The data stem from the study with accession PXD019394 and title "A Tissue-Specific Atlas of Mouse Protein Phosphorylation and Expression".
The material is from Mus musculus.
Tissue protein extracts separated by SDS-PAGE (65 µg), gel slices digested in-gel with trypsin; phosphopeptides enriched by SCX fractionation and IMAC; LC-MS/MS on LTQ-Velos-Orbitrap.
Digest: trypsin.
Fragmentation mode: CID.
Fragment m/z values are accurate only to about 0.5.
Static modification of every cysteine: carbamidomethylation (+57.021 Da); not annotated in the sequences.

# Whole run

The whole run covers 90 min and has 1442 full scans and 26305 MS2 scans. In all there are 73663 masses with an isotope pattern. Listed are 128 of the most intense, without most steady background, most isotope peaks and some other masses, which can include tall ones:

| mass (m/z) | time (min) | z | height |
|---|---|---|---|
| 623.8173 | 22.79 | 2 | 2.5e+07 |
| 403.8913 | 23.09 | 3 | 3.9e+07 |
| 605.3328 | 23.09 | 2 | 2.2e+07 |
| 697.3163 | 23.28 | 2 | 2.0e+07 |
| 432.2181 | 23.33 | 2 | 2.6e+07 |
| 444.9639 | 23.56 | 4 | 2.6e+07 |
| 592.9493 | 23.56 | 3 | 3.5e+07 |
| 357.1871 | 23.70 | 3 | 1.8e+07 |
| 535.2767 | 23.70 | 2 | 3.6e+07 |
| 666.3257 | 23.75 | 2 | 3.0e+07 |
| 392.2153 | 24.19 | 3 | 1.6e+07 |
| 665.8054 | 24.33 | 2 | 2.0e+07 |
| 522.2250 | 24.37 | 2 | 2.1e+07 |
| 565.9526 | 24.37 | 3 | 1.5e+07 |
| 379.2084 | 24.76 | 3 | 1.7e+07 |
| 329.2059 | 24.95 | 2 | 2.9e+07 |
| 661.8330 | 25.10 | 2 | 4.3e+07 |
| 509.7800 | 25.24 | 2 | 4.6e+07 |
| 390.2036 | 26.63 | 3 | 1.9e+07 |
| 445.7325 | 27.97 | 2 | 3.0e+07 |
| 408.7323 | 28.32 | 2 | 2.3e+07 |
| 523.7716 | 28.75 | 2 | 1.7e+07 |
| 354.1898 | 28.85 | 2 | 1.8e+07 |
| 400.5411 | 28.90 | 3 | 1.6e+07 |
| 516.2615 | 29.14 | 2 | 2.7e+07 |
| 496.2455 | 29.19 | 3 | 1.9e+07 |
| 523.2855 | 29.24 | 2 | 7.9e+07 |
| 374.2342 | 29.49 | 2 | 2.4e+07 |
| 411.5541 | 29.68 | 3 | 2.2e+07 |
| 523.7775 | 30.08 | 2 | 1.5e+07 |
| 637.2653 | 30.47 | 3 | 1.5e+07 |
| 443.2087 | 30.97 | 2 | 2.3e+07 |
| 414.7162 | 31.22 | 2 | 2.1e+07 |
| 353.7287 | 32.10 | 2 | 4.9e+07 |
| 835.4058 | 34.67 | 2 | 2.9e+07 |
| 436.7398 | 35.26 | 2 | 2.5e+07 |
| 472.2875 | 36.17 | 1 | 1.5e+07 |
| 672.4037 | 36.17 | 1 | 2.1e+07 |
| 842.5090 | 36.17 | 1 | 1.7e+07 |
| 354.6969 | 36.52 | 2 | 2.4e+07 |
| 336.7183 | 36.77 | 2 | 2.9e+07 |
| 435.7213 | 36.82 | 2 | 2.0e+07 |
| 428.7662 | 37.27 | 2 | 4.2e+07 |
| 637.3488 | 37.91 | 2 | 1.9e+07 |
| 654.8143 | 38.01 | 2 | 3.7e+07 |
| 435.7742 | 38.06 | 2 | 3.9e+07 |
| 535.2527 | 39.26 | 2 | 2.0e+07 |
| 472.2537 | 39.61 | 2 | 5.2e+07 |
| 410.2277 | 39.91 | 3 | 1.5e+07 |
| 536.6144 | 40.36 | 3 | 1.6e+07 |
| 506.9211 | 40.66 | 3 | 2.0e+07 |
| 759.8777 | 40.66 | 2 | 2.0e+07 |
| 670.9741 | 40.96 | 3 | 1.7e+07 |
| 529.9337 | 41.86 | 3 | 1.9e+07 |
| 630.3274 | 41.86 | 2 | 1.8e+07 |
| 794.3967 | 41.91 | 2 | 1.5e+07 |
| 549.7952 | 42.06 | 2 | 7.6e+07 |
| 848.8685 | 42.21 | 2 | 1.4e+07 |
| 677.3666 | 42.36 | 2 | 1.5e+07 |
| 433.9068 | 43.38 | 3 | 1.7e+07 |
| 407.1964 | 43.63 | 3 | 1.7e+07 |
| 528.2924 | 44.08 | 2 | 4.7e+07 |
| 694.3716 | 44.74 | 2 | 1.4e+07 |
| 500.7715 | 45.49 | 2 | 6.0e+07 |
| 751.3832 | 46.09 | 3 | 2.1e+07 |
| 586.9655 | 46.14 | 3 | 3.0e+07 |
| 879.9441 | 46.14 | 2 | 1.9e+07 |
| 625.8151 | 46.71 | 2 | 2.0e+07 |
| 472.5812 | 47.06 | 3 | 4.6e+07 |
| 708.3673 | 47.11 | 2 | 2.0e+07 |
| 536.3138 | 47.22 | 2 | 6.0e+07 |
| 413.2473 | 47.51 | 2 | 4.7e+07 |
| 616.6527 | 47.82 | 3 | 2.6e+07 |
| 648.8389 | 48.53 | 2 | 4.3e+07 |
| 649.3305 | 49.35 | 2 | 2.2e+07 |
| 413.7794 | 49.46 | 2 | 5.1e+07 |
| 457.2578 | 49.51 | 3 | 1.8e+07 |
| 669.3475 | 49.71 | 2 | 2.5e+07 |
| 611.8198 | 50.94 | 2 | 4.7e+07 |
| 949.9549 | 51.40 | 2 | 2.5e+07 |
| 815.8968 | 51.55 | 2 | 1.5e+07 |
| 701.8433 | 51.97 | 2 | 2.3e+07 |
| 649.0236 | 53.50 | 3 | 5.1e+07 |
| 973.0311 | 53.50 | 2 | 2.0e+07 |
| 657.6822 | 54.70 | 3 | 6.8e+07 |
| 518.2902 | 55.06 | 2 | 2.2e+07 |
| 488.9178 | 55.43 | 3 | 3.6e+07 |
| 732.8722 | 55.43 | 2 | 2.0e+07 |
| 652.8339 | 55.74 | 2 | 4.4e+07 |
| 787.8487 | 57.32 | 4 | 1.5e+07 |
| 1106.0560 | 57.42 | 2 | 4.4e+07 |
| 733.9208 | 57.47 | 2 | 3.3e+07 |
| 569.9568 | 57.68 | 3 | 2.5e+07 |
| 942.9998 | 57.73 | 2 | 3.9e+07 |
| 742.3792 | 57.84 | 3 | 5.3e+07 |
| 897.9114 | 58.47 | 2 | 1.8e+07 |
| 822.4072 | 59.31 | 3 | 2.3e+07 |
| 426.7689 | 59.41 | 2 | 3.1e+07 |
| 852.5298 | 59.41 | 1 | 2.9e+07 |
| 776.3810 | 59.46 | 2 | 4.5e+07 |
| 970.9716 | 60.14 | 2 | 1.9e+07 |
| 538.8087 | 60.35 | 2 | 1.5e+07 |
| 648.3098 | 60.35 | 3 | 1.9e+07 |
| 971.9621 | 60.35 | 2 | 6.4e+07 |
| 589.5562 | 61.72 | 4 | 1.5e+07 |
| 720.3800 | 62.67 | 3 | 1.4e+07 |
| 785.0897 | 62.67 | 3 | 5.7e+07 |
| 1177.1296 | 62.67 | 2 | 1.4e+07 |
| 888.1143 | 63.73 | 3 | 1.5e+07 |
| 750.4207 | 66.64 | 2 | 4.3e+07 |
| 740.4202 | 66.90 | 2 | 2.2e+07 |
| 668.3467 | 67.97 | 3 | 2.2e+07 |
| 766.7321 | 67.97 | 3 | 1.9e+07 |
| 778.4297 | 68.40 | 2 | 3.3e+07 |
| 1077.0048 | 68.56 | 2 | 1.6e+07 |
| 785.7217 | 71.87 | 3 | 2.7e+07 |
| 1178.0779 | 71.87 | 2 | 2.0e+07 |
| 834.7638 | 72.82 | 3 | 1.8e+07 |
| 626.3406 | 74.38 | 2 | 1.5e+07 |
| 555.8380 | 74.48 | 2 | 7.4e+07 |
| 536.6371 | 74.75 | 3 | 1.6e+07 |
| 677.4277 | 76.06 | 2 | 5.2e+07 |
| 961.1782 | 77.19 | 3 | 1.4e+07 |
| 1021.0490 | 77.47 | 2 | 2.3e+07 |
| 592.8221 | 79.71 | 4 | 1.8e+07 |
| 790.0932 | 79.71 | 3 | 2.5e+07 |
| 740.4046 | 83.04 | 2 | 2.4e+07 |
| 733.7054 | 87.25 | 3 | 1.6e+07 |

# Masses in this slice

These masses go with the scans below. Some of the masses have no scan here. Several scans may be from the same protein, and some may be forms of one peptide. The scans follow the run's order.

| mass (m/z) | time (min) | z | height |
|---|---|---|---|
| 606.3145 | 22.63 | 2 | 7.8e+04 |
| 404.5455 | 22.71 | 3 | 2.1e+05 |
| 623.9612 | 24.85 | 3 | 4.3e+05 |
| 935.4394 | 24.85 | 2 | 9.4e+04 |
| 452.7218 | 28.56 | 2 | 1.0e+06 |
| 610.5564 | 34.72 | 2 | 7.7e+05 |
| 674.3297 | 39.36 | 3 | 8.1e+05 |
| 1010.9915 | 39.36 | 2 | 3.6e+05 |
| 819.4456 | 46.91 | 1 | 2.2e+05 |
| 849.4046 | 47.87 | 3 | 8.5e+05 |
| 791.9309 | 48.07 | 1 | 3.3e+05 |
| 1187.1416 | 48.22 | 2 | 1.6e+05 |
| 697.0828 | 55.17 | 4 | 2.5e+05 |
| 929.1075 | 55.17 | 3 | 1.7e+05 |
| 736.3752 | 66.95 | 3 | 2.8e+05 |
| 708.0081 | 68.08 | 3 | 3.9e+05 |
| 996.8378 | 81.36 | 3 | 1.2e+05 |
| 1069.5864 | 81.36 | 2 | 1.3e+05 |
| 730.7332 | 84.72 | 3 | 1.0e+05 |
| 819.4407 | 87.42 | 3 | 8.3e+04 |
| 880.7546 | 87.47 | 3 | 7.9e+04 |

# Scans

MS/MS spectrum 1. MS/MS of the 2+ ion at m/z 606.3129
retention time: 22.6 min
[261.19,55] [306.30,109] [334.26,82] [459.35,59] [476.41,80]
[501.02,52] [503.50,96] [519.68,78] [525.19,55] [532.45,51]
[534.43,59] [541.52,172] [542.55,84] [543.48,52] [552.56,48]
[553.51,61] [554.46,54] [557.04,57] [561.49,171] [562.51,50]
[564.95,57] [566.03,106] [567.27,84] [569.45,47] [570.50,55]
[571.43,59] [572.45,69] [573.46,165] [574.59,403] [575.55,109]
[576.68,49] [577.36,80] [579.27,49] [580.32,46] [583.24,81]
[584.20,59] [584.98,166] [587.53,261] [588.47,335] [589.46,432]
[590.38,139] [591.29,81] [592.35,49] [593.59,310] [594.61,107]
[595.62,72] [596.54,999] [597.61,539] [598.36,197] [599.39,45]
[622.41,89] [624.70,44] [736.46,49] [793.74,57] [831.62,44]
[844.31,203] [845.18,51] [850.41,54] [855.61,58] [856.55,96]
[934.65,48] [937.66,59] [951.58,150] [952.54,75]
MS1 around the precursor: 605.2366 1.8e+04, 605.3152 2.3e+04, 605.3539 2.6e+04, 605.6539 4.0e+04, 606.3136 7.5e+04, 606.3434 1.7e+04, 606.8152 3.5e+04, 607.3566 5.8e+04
Identified fragments:
mz,ion
261.19,b2
334.26,a3
459.35,b4-NH3
572.45,b5-H2O
622.41,y5
736.46,y6
850.41,y7
937.66,b8
951.58,y8
952.54,y8 iso1
Interpretation: M(+15.99)ITNNPHLQK
Assignment confidence: confident
Alternatives: none close
Source protein: Metabotropic glycine receptor (Gpr158, Q8C419)

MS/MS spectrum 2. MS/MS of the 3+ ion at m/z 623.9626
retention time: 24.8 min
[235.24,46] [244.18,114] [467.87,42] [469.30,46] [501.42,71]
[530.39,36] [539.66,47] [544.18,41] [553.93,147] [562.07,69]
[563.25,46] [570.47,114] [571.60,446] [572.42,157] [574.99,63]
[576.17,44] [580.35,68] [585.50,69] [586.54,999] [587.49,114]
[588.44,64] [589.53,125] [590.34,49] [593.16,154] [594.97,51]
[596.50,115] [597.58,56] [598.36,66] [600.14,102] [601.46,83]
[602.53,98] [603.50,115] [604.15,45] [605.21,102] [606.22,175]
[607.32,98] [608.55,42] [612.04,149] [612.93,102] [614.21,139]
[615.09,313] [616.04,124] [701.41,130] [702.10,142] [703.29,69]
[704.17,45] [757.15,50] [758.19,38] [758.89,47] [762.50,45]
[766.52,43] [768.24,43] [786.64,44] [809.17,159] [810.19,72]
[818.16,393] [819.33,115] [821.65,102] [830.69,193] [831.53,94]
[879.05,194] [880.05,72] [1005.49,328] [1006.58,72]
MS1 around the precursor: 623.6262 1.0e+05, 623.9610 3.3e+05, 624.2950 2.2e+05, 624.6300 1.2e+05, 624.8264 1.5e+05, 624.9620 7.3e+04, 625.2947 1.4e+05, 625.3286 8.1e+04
Identified fragments:
mz,ion
469.30,b4
586.54,y15^3+
701.41,y12^2+
830.69,y14^2+
879.05,y15^2+
Interpretation: LPEEPSSEDEQQPEKK
Assignment confidence: probable
Alternatives: none close
Source protein: Intersectin-1 (Itsn1, Q9Z0R4)

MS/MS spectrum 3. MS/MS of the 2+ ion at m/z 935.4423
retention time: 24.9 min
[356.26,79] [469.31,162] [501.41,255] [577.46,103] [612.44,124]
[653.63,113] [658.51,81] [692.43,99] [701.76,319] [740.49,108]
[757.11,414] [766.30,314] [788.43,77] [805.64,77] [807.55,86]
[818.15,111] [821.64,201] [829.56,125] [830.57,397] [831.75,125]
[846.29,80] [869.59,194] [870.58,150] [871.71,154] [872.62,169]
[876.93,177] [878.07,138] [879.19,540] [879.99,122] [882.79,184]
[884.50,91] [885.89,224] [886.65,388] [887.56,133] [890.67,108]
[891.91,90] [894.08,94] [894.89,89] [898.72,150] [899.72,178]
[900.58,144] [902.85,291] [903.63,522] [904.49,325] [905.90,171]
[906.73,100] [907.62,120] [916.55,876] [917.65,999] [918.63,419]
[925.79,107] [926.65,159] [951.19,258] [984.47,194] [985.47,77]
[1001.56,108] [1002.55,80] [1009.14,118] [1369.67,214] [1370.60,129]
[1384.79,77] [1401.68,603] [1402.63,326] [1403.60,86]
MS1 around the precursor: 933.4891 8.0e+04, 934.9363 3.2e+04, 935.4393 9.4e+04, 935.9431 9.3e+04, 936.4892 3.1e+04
The same neutral mass as scan 2, at another charge and at about the same time. The peaks in common include that scan's b4, y12^2+, y14^2+ and y15^2+.
Identified fragments:
mz,ion
469.31,b4
501.41,y4
612.44,y5-NH3
701.76,y12^2+
740.49,b7 or y6-NH3
757.11,y13-H2O^2+
766.30,y13^2+
830.57,y14^2+
869.59,b8 or y7-NH3
879.19,y15^2+
886.65,y7
887.56,y7 iso1
926.65,precursor-H2O^2+
984.47,b9
985.47,b9 iso1
1001.56,y8
1002.55,y8 iso1
1369.67,b12
1370.60,b12 iso1
1384.79,y12-NH3
1401.68,y12
1402.63,y12 iso1
Interpretation: LPEEPSSEDEQQPEKK
Assignment confidence: confident
Alternatives: none close
Source protein: Intersectin-1 (Itsn1, Q9Z0R4)

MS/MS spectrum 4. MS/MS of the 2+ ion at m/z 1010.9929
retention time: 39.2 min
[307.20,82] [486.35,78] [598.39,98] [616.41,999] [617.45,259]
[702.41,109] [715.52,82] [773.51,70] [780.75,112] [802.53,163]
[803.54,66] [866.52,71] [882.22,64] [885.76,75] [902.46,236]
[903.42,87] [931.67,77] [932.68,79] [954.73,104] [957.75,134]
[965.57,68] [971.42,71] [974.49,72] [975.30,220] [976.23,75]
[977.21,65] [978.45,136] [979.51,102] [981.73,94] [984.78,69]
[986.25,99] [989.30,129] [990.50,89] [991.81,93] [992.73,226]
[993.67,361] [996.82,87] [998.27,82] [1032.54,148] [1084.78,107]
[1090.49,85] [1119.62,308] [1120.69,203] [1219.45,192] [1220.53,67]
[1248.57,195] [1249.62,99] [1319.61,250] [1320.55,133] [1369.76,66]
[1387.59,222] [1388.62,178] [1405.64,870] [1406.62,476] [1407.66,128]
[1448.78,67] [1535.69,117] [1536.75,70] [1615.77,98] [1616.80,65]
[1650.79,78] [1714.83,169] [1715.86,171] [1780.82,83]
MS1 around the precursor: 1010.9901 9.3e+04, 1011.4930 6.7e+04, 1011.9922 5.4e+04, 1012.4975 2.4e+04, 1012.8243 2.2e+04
Identified fragments:
mz,ion
307.20,y2
486.35,b4
598.39,y5-H2O
616.41,y5
617.45,y5 iso1
702.41,b6
715.52,y6
773.51,b7
802.53,y7
803.54,y7 iso1
902.46,b8
903.42,b8 iso1
931.67,y8
954.73,y17^2+
971.42,b9-H2O
989.30,b9
1032.54,y9
1090.49,b10
1119.62,y10
1120.69,y10 iso1
1219.45,b11
1220.53,b11 iso1
1248.57,y11
1249.62,y11 iso1
1319.61,y12
1320.55,y12 iso1
1387.59,b13-H2O
1405.64,b13
1406.62,b13 iso1
1448.78,y13
1535.69,y14
1536.75,y14 iso1
1615.77,b15
1616.80,b15 iso1
1650.79,y15
1714.83,b16
1715.86,b16 iso1
Interpretation: LKEDSEAESTESVPLVCK
Assignment confidence: confident
Alternatives: none close
Source protein: Metabotropic glycine receptor (Gpr158, Q8C419)

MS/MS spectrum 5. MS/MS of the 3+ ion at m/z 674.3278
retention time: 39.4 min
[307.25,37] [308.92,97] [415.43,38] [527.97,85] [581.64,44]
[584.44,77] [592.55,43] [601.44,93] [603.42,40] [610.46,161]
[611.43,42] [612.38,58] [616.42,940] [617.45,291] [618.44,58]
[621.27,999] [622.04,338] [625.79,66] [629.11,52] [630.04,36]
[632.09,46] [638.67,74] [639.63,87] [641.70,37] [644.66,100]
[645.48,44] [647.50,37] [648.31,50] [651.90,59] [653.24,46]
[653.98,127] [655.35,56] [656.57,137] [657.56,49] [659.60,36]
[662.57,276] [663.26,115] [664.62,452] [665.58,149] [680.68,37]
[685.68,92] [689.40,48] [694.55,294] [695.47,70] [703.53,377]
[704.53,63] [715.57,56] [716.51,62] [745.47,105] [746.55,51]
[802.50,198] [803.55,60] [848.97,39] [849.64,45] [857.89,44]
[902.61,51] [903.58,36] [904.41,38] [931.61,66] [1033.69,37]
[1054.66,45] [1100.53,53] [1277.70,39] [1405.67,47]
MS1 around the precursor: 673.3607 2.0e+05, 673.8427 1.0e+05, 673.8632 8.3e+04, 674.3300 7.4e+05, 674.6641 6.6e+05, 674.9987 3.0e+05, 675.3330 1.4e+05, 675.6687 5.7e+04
Same neutral mass as scan 4, at another charge and at about the same time. Shared peaks include that scan's b8, b13, y2, y5, y6, y7 and y8.
Identified fragments:
mz,ion
307.25,y2
308.92,y5^2+
601.44,b11-H2O^2+
610.46,b11^2+
616.42,y5
617.45,y5 iso1
653.98,b12^2+
694.55,b13-H2O^2+
703.53,b13^2+
715.57,y6
745.47,a7
802.50,y7
803.55,y7 iso1
857.89,b16^2+
902.61,b8
903.58,b8 iso1
931.61,y8
1405.67,b13
Interpretation: LKEDSEAESTESVPLVCK
Assignment confidence: probable
Alternatives: none close
Source protein: Metabotropic glycine receptor (Gpr158, Q8C419)

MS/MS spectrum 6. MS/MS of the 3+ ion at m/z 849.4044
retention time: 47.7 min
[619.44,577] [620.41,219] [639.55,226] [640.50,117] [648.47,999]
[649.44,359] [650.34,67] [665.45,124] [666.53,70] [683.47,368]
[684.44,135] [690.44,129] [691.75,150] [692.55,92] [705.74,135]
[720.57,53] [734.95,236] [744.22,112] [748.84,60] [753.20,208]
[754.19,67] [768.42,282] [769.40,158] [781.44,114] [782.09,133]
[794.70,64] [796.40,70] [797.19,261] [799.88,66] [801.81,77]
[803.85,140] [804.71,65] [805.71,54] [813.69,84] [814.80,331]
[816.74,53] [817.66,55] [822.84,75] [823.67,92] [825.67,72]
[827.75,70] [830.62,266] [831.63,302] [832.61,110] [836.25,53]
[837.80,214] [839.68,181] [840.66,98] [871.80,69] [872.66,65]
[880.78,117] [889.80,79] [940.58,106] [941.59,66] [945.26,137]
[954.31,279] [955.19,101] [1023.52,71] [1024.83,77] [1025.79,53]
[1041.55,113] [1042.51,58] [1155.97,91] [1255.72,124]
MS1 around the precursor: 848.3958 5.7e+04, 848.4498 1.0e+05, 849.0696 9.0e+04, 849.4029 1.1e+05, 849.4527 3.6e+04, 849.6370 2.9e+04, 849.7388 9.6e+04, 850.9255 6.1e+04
Identified fragments:
mz,ion
639.55,y5
640.50,y5 iso1
753.20,y14^2+
768.42,y6
769.40,y6 iso1
796.40,y15^2+
803.85,b17^2+
889.80,b19^2+
940.58,y8
941.59,y8 iso1
945.26,b20-H2O^2+
954.31,b20^2+ or b10
1023.52,b11-H2O
1041.55,b11
1042.51,b11 iso1
Interpretation: ETAAAHQASSSPPIDAATAEPYGFR selected as M+1
Assignment confidence: possible
Alternatives: ETAAAHQ(+0.98)ASSSPPIDAATAEPYGFR [unlikely]
The extra dalton could be deamidation or an isotope peak.
Source protein: Microtubule-associated protein 1B (Map1b, P14873), if the peptide is right

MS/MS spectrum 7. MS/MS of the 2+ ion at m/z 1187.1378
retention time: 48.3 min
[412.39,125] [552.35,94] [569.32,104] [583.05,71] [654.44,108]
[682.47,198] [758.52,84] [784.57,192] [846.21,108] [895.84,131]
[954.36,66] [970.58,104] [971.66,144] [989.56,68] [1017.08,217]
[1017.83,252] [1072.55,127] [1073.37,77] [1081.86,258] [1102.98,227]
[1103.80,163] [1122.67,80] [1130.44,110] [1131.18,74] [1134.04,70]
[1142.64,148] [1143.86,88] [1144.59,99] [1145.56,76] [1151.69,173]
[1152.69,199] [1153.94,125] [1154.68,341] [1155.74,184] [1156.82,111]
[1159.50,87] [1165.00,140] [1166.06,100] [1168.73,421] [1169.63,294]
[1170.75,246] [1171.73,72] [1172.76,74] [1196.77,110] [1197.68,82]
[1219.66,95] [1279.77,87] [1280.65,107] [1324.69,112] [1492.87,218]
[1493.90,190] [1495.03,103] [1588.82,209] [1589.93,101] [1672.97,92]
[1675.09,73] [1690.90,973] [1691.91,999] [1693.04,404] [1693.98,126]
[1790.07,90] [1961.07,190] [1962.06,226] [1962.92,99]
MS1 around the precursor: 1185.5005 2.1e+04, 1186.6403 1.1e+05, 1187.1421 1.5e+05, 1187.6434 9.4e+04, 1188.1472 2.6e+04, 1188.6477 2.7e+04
Identified fragments:
mz,ion
412.39,y4
552.35,y6-H2O
583.05,b5
654.44,a6 or y7-NH3
682.47,b6
784.57,y8
846.21,y17^2+
895.84,y18^2+
1017.08,y20^2+
1081.86,y21^2+
1130.44,y22^2+
1159.50,b11-NH3
1196.77,y12
1197.68,y12 iso1
1324.69,y13
1492.87,y15
1493.90,y15 iso1
1588.82,b15
1589.93,b15 iso1
1672.97,y17-H2O
1690.90,y17
1691.91,y17 iso1
1790.07,y18
1961.07,b19
1962.06,b19 iso1
Interpretation: IPENEVPTPAKPVTDLTSAPAPK selected as M+1
Assignment confidence: probable
Alternatives: none close
Source protein: Intersectin-1 (Itsn1, Q9Z0R4)

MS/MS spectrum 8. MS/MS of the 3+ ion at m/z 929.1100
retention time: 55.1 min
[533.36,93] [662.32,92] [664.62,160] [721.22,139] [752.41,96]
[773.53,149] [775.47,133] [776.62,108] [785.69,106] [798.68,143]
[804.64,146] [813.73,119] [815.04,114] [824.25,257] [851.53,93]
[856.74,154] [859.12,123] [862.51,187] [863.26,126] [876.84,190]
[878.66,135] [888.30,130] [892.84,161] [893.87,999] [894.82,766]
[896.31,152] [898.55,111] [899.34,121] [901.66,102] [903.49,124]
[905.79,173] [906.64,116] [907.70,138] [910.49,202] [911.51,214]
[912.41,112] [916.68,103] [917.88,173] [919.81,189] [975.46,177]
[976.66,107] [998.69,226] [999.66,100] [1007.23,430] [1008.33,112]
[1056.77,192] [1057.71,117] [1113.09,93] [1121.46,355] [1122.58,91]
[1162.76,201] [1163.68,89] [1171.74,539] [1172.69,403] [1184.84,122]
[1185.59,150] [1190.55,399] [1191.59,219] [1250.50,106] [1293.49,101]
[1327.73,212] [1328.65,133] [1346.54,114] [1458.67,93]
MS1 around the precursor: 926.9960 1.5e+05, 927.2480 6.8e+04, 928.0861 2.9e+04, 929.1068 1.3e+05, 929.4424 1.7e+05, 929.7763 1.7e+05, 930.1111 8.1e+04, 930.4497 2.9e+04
Identified fragments:
mz,ion
533.36,y4
662.32,y5
664.62,y11^2+ or b11-H2O^2+
773.53,b7
775.47,y6
785.69,y13^2+
798.68,b13^2+
824.25,y20^3+
878.66,y14^2+
888.30,y7
975.46,y8
976.66,y8 iso1
1007.23,y16^2+
1056.77,y17^2+
1121.46,y18^2+
1171.74,y19^2+
1184.84,b20^2+
1190.55,y10
1191.59,y10 iso1
1293.49,y21^2+
1327.73,y11
1328.65,y11 iso1
1458.67,b12
Interpretation: SIDKTEVCPWEIHSQSLLEDENR
Assignment confidence: confident
Alternatives: none close
Source protein: Metabotropic glycine receptor (Gpr158, Q8C419)

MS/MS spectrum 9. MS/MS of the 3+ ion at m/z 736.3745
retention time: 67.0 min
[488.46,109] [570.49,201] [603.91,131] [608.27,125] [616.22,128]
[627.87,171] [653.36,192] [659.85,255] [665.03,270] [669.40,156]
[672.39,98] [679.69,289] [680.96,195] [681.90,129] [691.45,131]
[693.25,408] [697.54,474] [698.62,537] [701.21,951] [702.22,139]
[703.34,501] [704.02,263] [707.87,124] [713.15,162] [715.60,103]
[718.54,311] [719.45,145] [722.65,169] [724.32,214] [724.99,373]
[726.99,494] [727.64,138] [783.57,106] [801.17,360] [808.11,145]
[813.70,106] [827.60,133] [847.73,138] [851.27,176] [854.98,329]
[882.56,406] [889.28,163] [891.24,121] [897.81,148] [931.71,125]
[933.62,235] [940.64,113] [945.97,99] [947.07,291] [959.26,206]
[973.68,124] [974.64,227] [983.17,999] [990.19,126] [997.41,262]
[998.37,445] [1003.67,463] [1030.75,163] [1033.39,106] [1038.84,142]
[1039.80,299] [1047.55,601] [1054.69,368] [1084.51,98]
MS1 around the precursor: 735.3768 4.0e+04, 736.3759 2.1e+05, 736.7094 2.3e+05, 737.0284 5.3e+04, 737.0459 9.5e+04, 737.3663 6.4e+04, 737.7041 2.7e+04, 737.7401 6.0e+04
Identified fragments: none made
Interpretation: unknown

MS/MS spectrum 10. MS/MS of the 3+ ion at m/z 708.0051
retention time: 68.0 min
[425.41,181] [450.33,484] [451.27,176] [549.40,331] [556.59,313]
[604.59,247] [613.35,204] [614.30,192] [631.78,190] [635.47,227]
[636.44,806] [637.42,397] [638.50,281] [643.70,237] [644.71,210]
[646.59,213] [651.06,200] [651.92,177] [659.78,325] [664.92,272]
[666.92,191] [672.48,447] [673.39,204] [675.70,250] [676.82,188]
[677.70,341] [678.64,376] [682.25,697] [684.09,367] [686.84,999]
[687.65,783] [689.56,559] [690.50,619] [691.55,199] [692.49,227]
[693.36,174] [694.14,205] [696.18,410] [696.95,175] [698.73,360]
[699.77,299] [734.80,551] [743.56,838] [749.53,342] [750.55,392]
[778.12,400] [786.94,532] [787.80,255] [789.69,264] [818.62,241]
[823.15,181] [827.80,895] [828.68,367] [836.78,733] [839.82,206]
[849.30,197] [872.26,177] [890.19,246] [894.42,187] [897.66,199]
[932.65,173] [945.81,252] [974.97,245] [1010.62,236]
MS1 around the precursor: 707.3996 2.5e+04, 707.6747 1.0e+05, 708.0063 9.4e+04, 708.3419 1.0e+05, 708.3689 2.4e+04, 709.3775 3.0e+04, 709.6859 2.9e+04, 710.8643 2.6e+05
Identified fragments:
mz,ion
425.41,b4
450.33,y3
451.27,y3 iso1
549.40,y4
556.59,y9^2+ or b10^2+
636.44,y5
637.42,y5 iso1
686.84,b12^2+
743.56,b13^2+
749.53,y6
786.94,b14^2+
836.78,b15^2+
849.30,y14^2+
894.42,b16^2+
897.66,b8
1010.62,y8 or b9
Interpretation: SHTVPYPDITNFLSVDCR selected as M+1
Assignment confidence: likely
Alternatives: SHTVPYPDITN(+0.98)FLSVDCR [unlikely]
The extra dalton could be deamidation or an isotope peak.
Source protein: Brefeldin A-inhibited guanine nucleotide-exchange protein 3 (Arfgef3, Q3UGY8), if the peptide is right

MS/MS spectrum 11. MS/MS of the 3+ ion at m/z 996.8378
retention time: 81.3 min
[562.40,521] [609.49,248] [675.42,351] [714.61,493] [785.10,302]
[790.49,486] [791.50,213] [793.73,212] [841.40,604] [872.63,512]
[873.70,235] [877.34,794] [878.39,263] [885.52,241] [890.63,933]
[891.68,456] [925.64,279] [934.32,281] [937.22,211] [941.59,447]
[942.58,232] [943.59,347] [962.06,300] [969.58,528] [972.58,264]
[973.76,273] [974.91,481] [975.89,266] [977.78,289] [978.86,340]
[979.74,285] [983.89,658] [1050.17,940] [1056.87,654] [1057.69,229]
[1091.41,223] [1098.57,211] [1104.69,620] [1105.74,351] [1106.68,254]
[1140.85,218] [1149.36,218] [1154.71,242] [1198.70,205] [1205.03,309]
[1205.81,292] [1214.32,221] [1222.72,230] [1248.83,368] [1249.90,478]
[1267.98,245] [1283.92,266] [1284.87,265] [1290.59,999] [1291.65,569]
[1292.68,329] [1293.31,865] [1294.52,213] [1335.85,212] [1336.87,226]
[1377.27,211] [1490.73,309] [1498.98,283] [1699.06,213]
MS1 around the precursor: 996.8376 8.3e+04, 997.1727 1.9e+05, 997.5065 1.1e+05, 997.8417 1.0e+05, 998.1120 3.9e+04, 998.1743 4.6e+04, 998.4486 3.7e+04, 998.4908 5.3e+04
Identified fragments:
mz,ion
562.40,y5
675.42,y6
714.61,b13^2+
790.49,y7
791.50,y7 iso1
793.73,b15^2+
877.34,y8
878.39,y8 iso1
890.63,b8
891.68,b8 iso1
934.32,b17-H2O^2+
969.58,b9-H2O
972.58,y9-H2O
1050.17,y19^2+
1056.87,b19^2+
1091.41,b20-H2O^2+
1104.69,y10
1105.74,y10 iso1
1214.32,b22^2+
1290.59,y11
1291.65,y11 iso1
1335.85,b24^2+
1490.73,y13
1498.98,b14
1699.06,b16
Interpretation: TILM(+15.99)QSSLPQAQLASIWNLSDIDQDGK
Assignment confidence: probable
Alternatives: none close
Source protein: Intersectin-1 (Itsn1, Q9Z0R4)

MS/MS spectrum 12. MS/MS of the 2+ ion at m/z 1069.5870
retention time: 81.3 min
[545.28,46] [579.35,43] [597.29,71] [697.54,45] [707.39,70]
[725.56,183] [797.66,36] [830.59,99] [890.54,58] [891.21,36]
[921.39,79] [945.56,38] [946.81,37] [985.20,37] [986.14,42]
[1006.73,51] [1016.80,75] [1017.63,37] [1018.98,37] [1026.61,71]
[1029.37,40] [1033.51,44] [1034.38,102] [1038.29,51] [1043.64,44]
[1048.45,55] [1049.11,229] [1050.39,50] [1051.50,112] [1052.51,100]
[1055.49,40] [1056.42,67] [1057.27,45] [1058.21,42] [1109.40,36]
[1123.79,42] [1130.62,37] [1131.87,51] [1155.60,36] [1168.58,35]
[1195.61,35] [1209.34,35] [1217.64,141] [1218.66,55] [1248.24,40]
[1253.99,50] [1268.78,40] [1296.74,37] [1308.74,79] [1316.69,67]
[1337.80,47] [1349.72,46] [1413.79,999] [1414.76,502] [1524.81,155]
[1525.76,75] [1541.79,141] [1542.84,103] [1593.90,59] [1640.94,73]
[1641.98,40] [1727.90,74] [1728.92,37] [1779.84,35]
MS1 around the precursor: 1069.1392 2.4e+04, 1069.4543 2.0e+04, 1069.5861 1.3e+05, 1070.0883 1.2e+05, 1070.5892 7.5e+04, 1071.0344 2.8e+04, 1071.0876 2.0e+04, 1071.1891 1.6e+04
Identified fragments:
mz,ion
545.28,y4
579.35,b6-H2O
697.54,a7
725.56,b7
830.59,y6
945.56,y7
1130.62,y9
1217.64,y10
1218.66,y10 iso1
1308.74,b13
1316.69,y11
1413.79,y12
1414.76,y12 iso1
1524.81,y13-NH3
1525.76,y13-NH3 iso1
1541.79,y13
1542.84,y13 iso1
1593.90,b15
1640.94,y14
1641.98,y14 iso1
1727.90,y15
1728.92,y15 iso1
1779.84,b16
Interpretation: LPSLSVQPVSNADWVWLVK
Assignment confidence: confident
Alternatives: none close
Source protein: Brefeldin A-inhibited guanine nucleotide-exchange protein 3 (Arfgef3, Q3UGY8)

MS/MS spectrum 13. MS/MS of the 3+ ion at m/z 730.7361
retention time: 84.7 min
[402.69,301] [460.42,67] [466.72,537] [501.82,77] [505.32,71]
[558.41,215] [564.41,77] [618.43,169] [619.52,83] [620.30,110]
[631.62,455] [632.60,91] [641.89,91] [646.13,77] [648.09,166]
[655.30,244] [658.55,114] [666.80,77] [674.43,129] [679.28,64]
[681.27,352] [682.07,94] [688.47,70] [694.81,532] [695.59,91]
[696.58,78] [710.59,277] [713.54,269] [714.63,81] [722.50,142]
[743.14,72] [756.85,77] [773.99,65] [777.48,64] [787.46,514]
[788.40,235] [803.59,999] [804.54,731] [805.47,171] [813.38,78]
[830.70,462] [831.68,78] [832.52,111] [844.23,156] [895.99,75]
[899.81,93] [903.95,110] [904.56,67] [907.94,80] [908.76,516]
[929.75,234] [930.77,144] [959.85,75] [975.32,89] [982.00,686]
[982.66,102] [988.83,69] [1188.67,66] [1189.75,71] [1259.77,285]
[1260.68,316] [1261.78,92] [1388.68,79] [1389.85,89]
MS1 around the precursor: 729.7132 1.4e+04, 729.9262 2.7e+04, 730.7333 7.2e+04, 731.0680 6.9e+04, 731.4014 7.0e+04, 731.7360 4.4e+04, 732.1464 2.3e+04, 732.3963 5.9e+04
Identified fragments:
mz,ion
402.69,y7^2+
466.72,y8^2+
501.82,y9^2+
505.32,b4
618.43,b5
619.52,b5 iso1
631.62,y11^2+
681.27,y12^2+
688.47,y6-H2O
694.81,b12^2+
713.54,b6-H2O
714.63,b6-H2O iso1
743.14,b13^2+
803.59,y7
830.70,b7
831.68,b7 iso1
899.81,b16-H2O^2+ or y16-NH3^2+
908.76,b16^2+
929.75,b8
930.77,b8 iso1
982.00,y17^2+
1188.67,b10
1259.77,b11
Interpretation: DLFELLVVCVAKPTETISR
Assignment confidence: confident
Alternatives: none close
Source protein: Brefeldin A-inhibited guanine nucleotide-exchange protein 3 (Arfgef3, Q3UGY8)

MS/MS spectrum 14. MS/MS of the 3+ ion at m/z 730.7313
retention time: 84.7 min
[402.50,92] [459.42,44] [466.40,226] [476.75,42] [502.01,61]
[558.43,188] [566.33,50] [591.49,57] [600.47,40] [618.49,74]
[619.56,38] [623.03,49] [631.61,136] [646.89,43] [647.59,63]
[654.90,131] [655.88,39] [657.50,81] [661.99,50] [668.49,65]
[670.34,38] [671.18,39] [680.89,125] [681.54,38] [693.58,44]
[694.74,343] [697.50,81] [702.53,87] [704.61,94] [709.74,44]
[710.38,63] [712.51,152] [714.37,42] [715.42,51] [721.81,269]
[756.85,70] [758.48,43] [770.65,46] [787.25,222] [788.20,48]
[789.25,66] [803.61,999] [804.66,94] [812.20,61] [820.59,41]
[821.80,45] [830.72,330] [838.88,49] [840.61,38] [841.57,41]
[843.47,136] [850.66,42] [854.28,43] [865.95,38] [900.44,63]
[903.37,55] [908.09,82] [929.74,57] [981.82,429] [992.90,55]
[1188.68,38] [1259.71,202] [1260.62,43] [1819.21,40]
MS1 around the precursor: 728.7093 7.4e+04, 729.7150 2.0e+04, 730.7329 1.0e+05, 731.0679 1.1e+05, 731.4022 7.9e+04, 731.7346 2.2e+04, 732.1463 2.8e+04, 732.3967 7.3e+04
The same precursor as scan 13 and at about the same time. The peaks in common include that scan's b12^2+, y7, y7^2+, y8^2+, y9^2+, y11^2+, y12^2+ and y17^2+.
Identified fragments:
mz,ion
402.50,y7^2+
459.42,y4-NH3
466.40,y8^2+
502.01,y9^2+
600.47,b5-H2O
618.49,b5
619.56,b5 iso1
631.61,y11^2+
654.90,y17^3+
680.89,y12^2+
694.74,b12^2+
721.81,y13-H2O^2+
787.25,y14^2+
803.61,y7
804.66,y7 iso1
830.72,b7
843.47,y15^2+
908.09,y16^2+
929.74,b8
981.82,y17^2+
1188.68,b10
1259.71,b11
1260.62,b11 iso1
Interpretation: DLFELLVVCVAKPTETISR
Assignment confidence: confident
Alternatives: none close
Source protein: Brefeldin A-inhibited guanine nucleotide-exchange protein 3 (Arfgef3, Q3UGY8)

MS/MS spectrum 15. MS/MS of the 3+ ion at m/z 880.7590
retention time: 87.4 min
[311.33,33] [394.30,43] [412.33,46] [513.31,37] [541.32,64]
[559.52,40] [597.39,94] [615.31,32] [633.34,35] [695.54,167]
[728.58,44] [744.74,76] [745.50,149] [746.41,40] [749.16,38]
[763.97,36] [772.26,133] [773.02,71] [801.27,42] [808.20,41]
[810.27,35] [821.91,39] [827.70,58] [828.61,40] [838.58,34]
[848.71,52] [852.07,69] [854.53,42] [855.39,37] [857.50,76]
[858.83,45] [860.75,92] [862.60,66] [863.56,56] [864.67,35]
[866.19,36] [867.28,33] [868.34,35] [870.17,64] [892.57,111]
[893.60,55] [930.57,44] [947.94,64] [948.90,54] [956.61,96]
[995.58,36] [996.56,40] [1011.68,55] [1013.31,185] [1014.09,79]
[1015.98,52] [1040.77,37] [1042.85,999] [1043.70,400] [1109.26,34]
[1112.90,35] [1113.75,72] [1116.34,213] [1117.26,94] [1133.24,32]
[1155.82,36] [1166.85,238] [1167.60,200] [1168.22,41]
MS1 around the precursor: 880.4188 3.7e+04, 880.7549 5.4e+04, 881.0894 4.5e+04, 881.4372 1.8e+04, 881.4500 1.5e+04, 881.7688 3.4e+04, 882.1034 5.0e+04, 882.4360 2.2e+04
Identified fragments:
mz,ion
559.52,y5
597.39,b6-H2O
728.58,b7
745.50,y7
746.41,y7 iso1
763.97,y12^2+
857.50,b8
892.57,y8
893.60,y8 iso1
956.61,y15^2+
1013.31,y16^2+
1113.75,b10
Interpretation: SDVITVLEQQDM(+15.99)WWFGEVQGQK selected as M+1
Assignment confidence: probable
Alternatives: none close
Source protein: Intersectin-1 (Itsn1, Q9Z0R4)

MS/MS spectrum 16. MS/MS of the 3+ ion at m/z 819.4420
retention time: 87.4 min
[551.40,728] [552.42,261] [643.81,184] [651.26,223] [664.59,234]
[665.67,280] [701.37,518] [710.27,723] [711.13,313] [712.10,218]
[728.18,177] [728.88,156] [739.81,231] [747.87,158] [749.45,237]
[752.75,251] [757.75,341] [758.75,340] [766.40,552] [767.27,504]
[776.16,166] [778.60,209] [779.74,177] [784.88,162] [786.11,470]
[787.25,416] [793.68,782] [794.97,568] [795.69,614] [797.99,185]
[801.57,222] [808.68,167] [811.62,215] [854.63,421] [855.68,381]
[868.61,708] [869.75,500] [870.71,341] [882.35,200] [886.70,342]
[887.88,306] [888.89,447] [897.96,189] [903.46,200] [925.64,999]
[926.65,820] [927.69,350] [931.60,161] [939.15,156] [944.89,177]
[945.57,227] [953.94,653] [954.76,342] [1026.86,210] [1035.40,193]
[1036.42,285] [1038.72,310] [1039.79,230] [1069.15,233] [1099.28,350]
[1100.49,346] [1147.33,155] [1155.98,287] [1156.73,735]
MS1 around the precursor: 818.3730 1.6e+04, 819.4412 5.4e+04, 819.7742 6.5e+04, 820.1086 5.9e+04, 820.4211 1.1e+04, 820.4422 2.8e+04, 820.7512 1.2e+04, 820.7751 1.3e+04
Identified fragments:
mz,ion
551.40,y4
552.42,y4 iso1
664.59,y5
665.67,b12-H2O^2+
710.27,b13^2+
766.40,b14^2+
776.16,y14^2+
778.60,b7
794.97,b15^2+
811.62,y6
868.61,y7
869.75,y7 iso1
897.96,y16^2+
925.64,y8
953.94,b18^2+
1035.40,b19^2+
1038.72,y9
1039.79,y9 iso1
1155.98,b21^2+
Interpretation: LFDDATDKLNLTALGGFLYQLK
Assignment confidence: confident
Alternatives: none close
Source protein: Brefeldin A-inhibited guanine nucleotide-exchange protein 3 (Arfgef3, Q3UGY8)

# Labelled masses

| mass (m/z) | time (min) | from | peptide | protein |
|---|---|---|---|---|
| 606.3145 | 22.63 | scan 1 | M(+15.99)ITNNPHLQK | Gpr158 |
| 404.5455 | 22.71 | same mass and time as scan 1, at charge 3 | M(+15.99)ITNNPHLQK | Gpr158 |
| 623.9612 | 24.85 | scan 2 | LPEEPSSEDEQQPEKK | Itsn1 |
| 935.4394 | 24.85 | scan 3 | LPEEPSSEDEQQPEKK | Itsn1 |
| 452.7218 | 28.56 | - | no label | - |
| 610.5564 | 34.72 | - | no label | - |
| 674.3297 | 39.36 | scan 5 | LKEDSEAESTESVPLVCK | Gpr158 |
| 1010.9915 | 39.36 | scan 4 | LKEDSEAESTESVPLVCK | Gpr158 |
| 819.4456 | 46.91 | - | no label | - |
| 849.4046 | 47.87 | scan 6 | ETAAAHQASSSPPIDAATAEPYGFR selected as M+1 (only a guess) | Map1b, if the peptide is right |
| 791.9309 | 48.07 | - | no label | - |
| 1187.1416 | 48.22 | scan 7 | IPENEVPTPAKPVTDLTSAPAPK selected as M+1 | Itsn1 |
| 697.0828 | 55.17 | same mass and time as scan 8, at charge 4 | SIDKTEVCPWEIHSQSLLEDENR | Gpr158 |
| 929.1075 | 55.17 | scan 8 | SIDKTEVCPWEIHSQSLLEDENR | Gpr158 |
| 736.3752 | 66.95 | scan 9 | no label | - |
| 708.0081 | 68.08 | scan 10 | SHTVPYPDITNFLSVDCR selected as M+1 (uncertain) | Arfgef3, if the peptide is right |
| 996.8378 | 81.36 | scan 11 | TILM(+15.99)QSSLPQAQLASIWNLSDIDQDGK | Itsn1 |
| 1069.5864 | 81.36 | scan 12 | LPSLSVQPVSNADWVWLVK | Arfgef3 |
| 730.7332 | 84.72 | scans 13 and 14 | DLFELLVVCVAKPTETISR | Arfgef3 |
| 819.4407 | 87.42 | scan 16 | LFDDATDKLNLTALGGFLYQLK | Arfgef3 |
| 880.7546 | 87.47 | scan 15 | SDVITVLEQQDM(+15.99)WWFGEVQGQK selected as M+1 | Itsn1 |

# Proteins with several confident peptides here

- Scans 1, 4, 5 and 8: 3 peptides of Metabotropic glycine receptor (Gpr158, Q8C419). These scans cover residues 733-742, 861-878 and 1059-1081 of its 1200 residues.
- Scans 2, 3, 7, 11 and 15: 4 peptides of Intersectin-1 (Itsn1, Q9Z0R4). These scans cover residues 247-273, 329-344, 797-819 and 930-951 of its 1714 residues.
- Scans 12, 13, 14 and 16: 3 peptides of Brefeldin A-inhibited guanine nucleotide-exchange protein 3 (Arfgef3, Q3UGY8). These scans cover residues 1119-1140, 1559-1577 and 1879-1897 of its 2170 residues. Scan 10 may belong here too.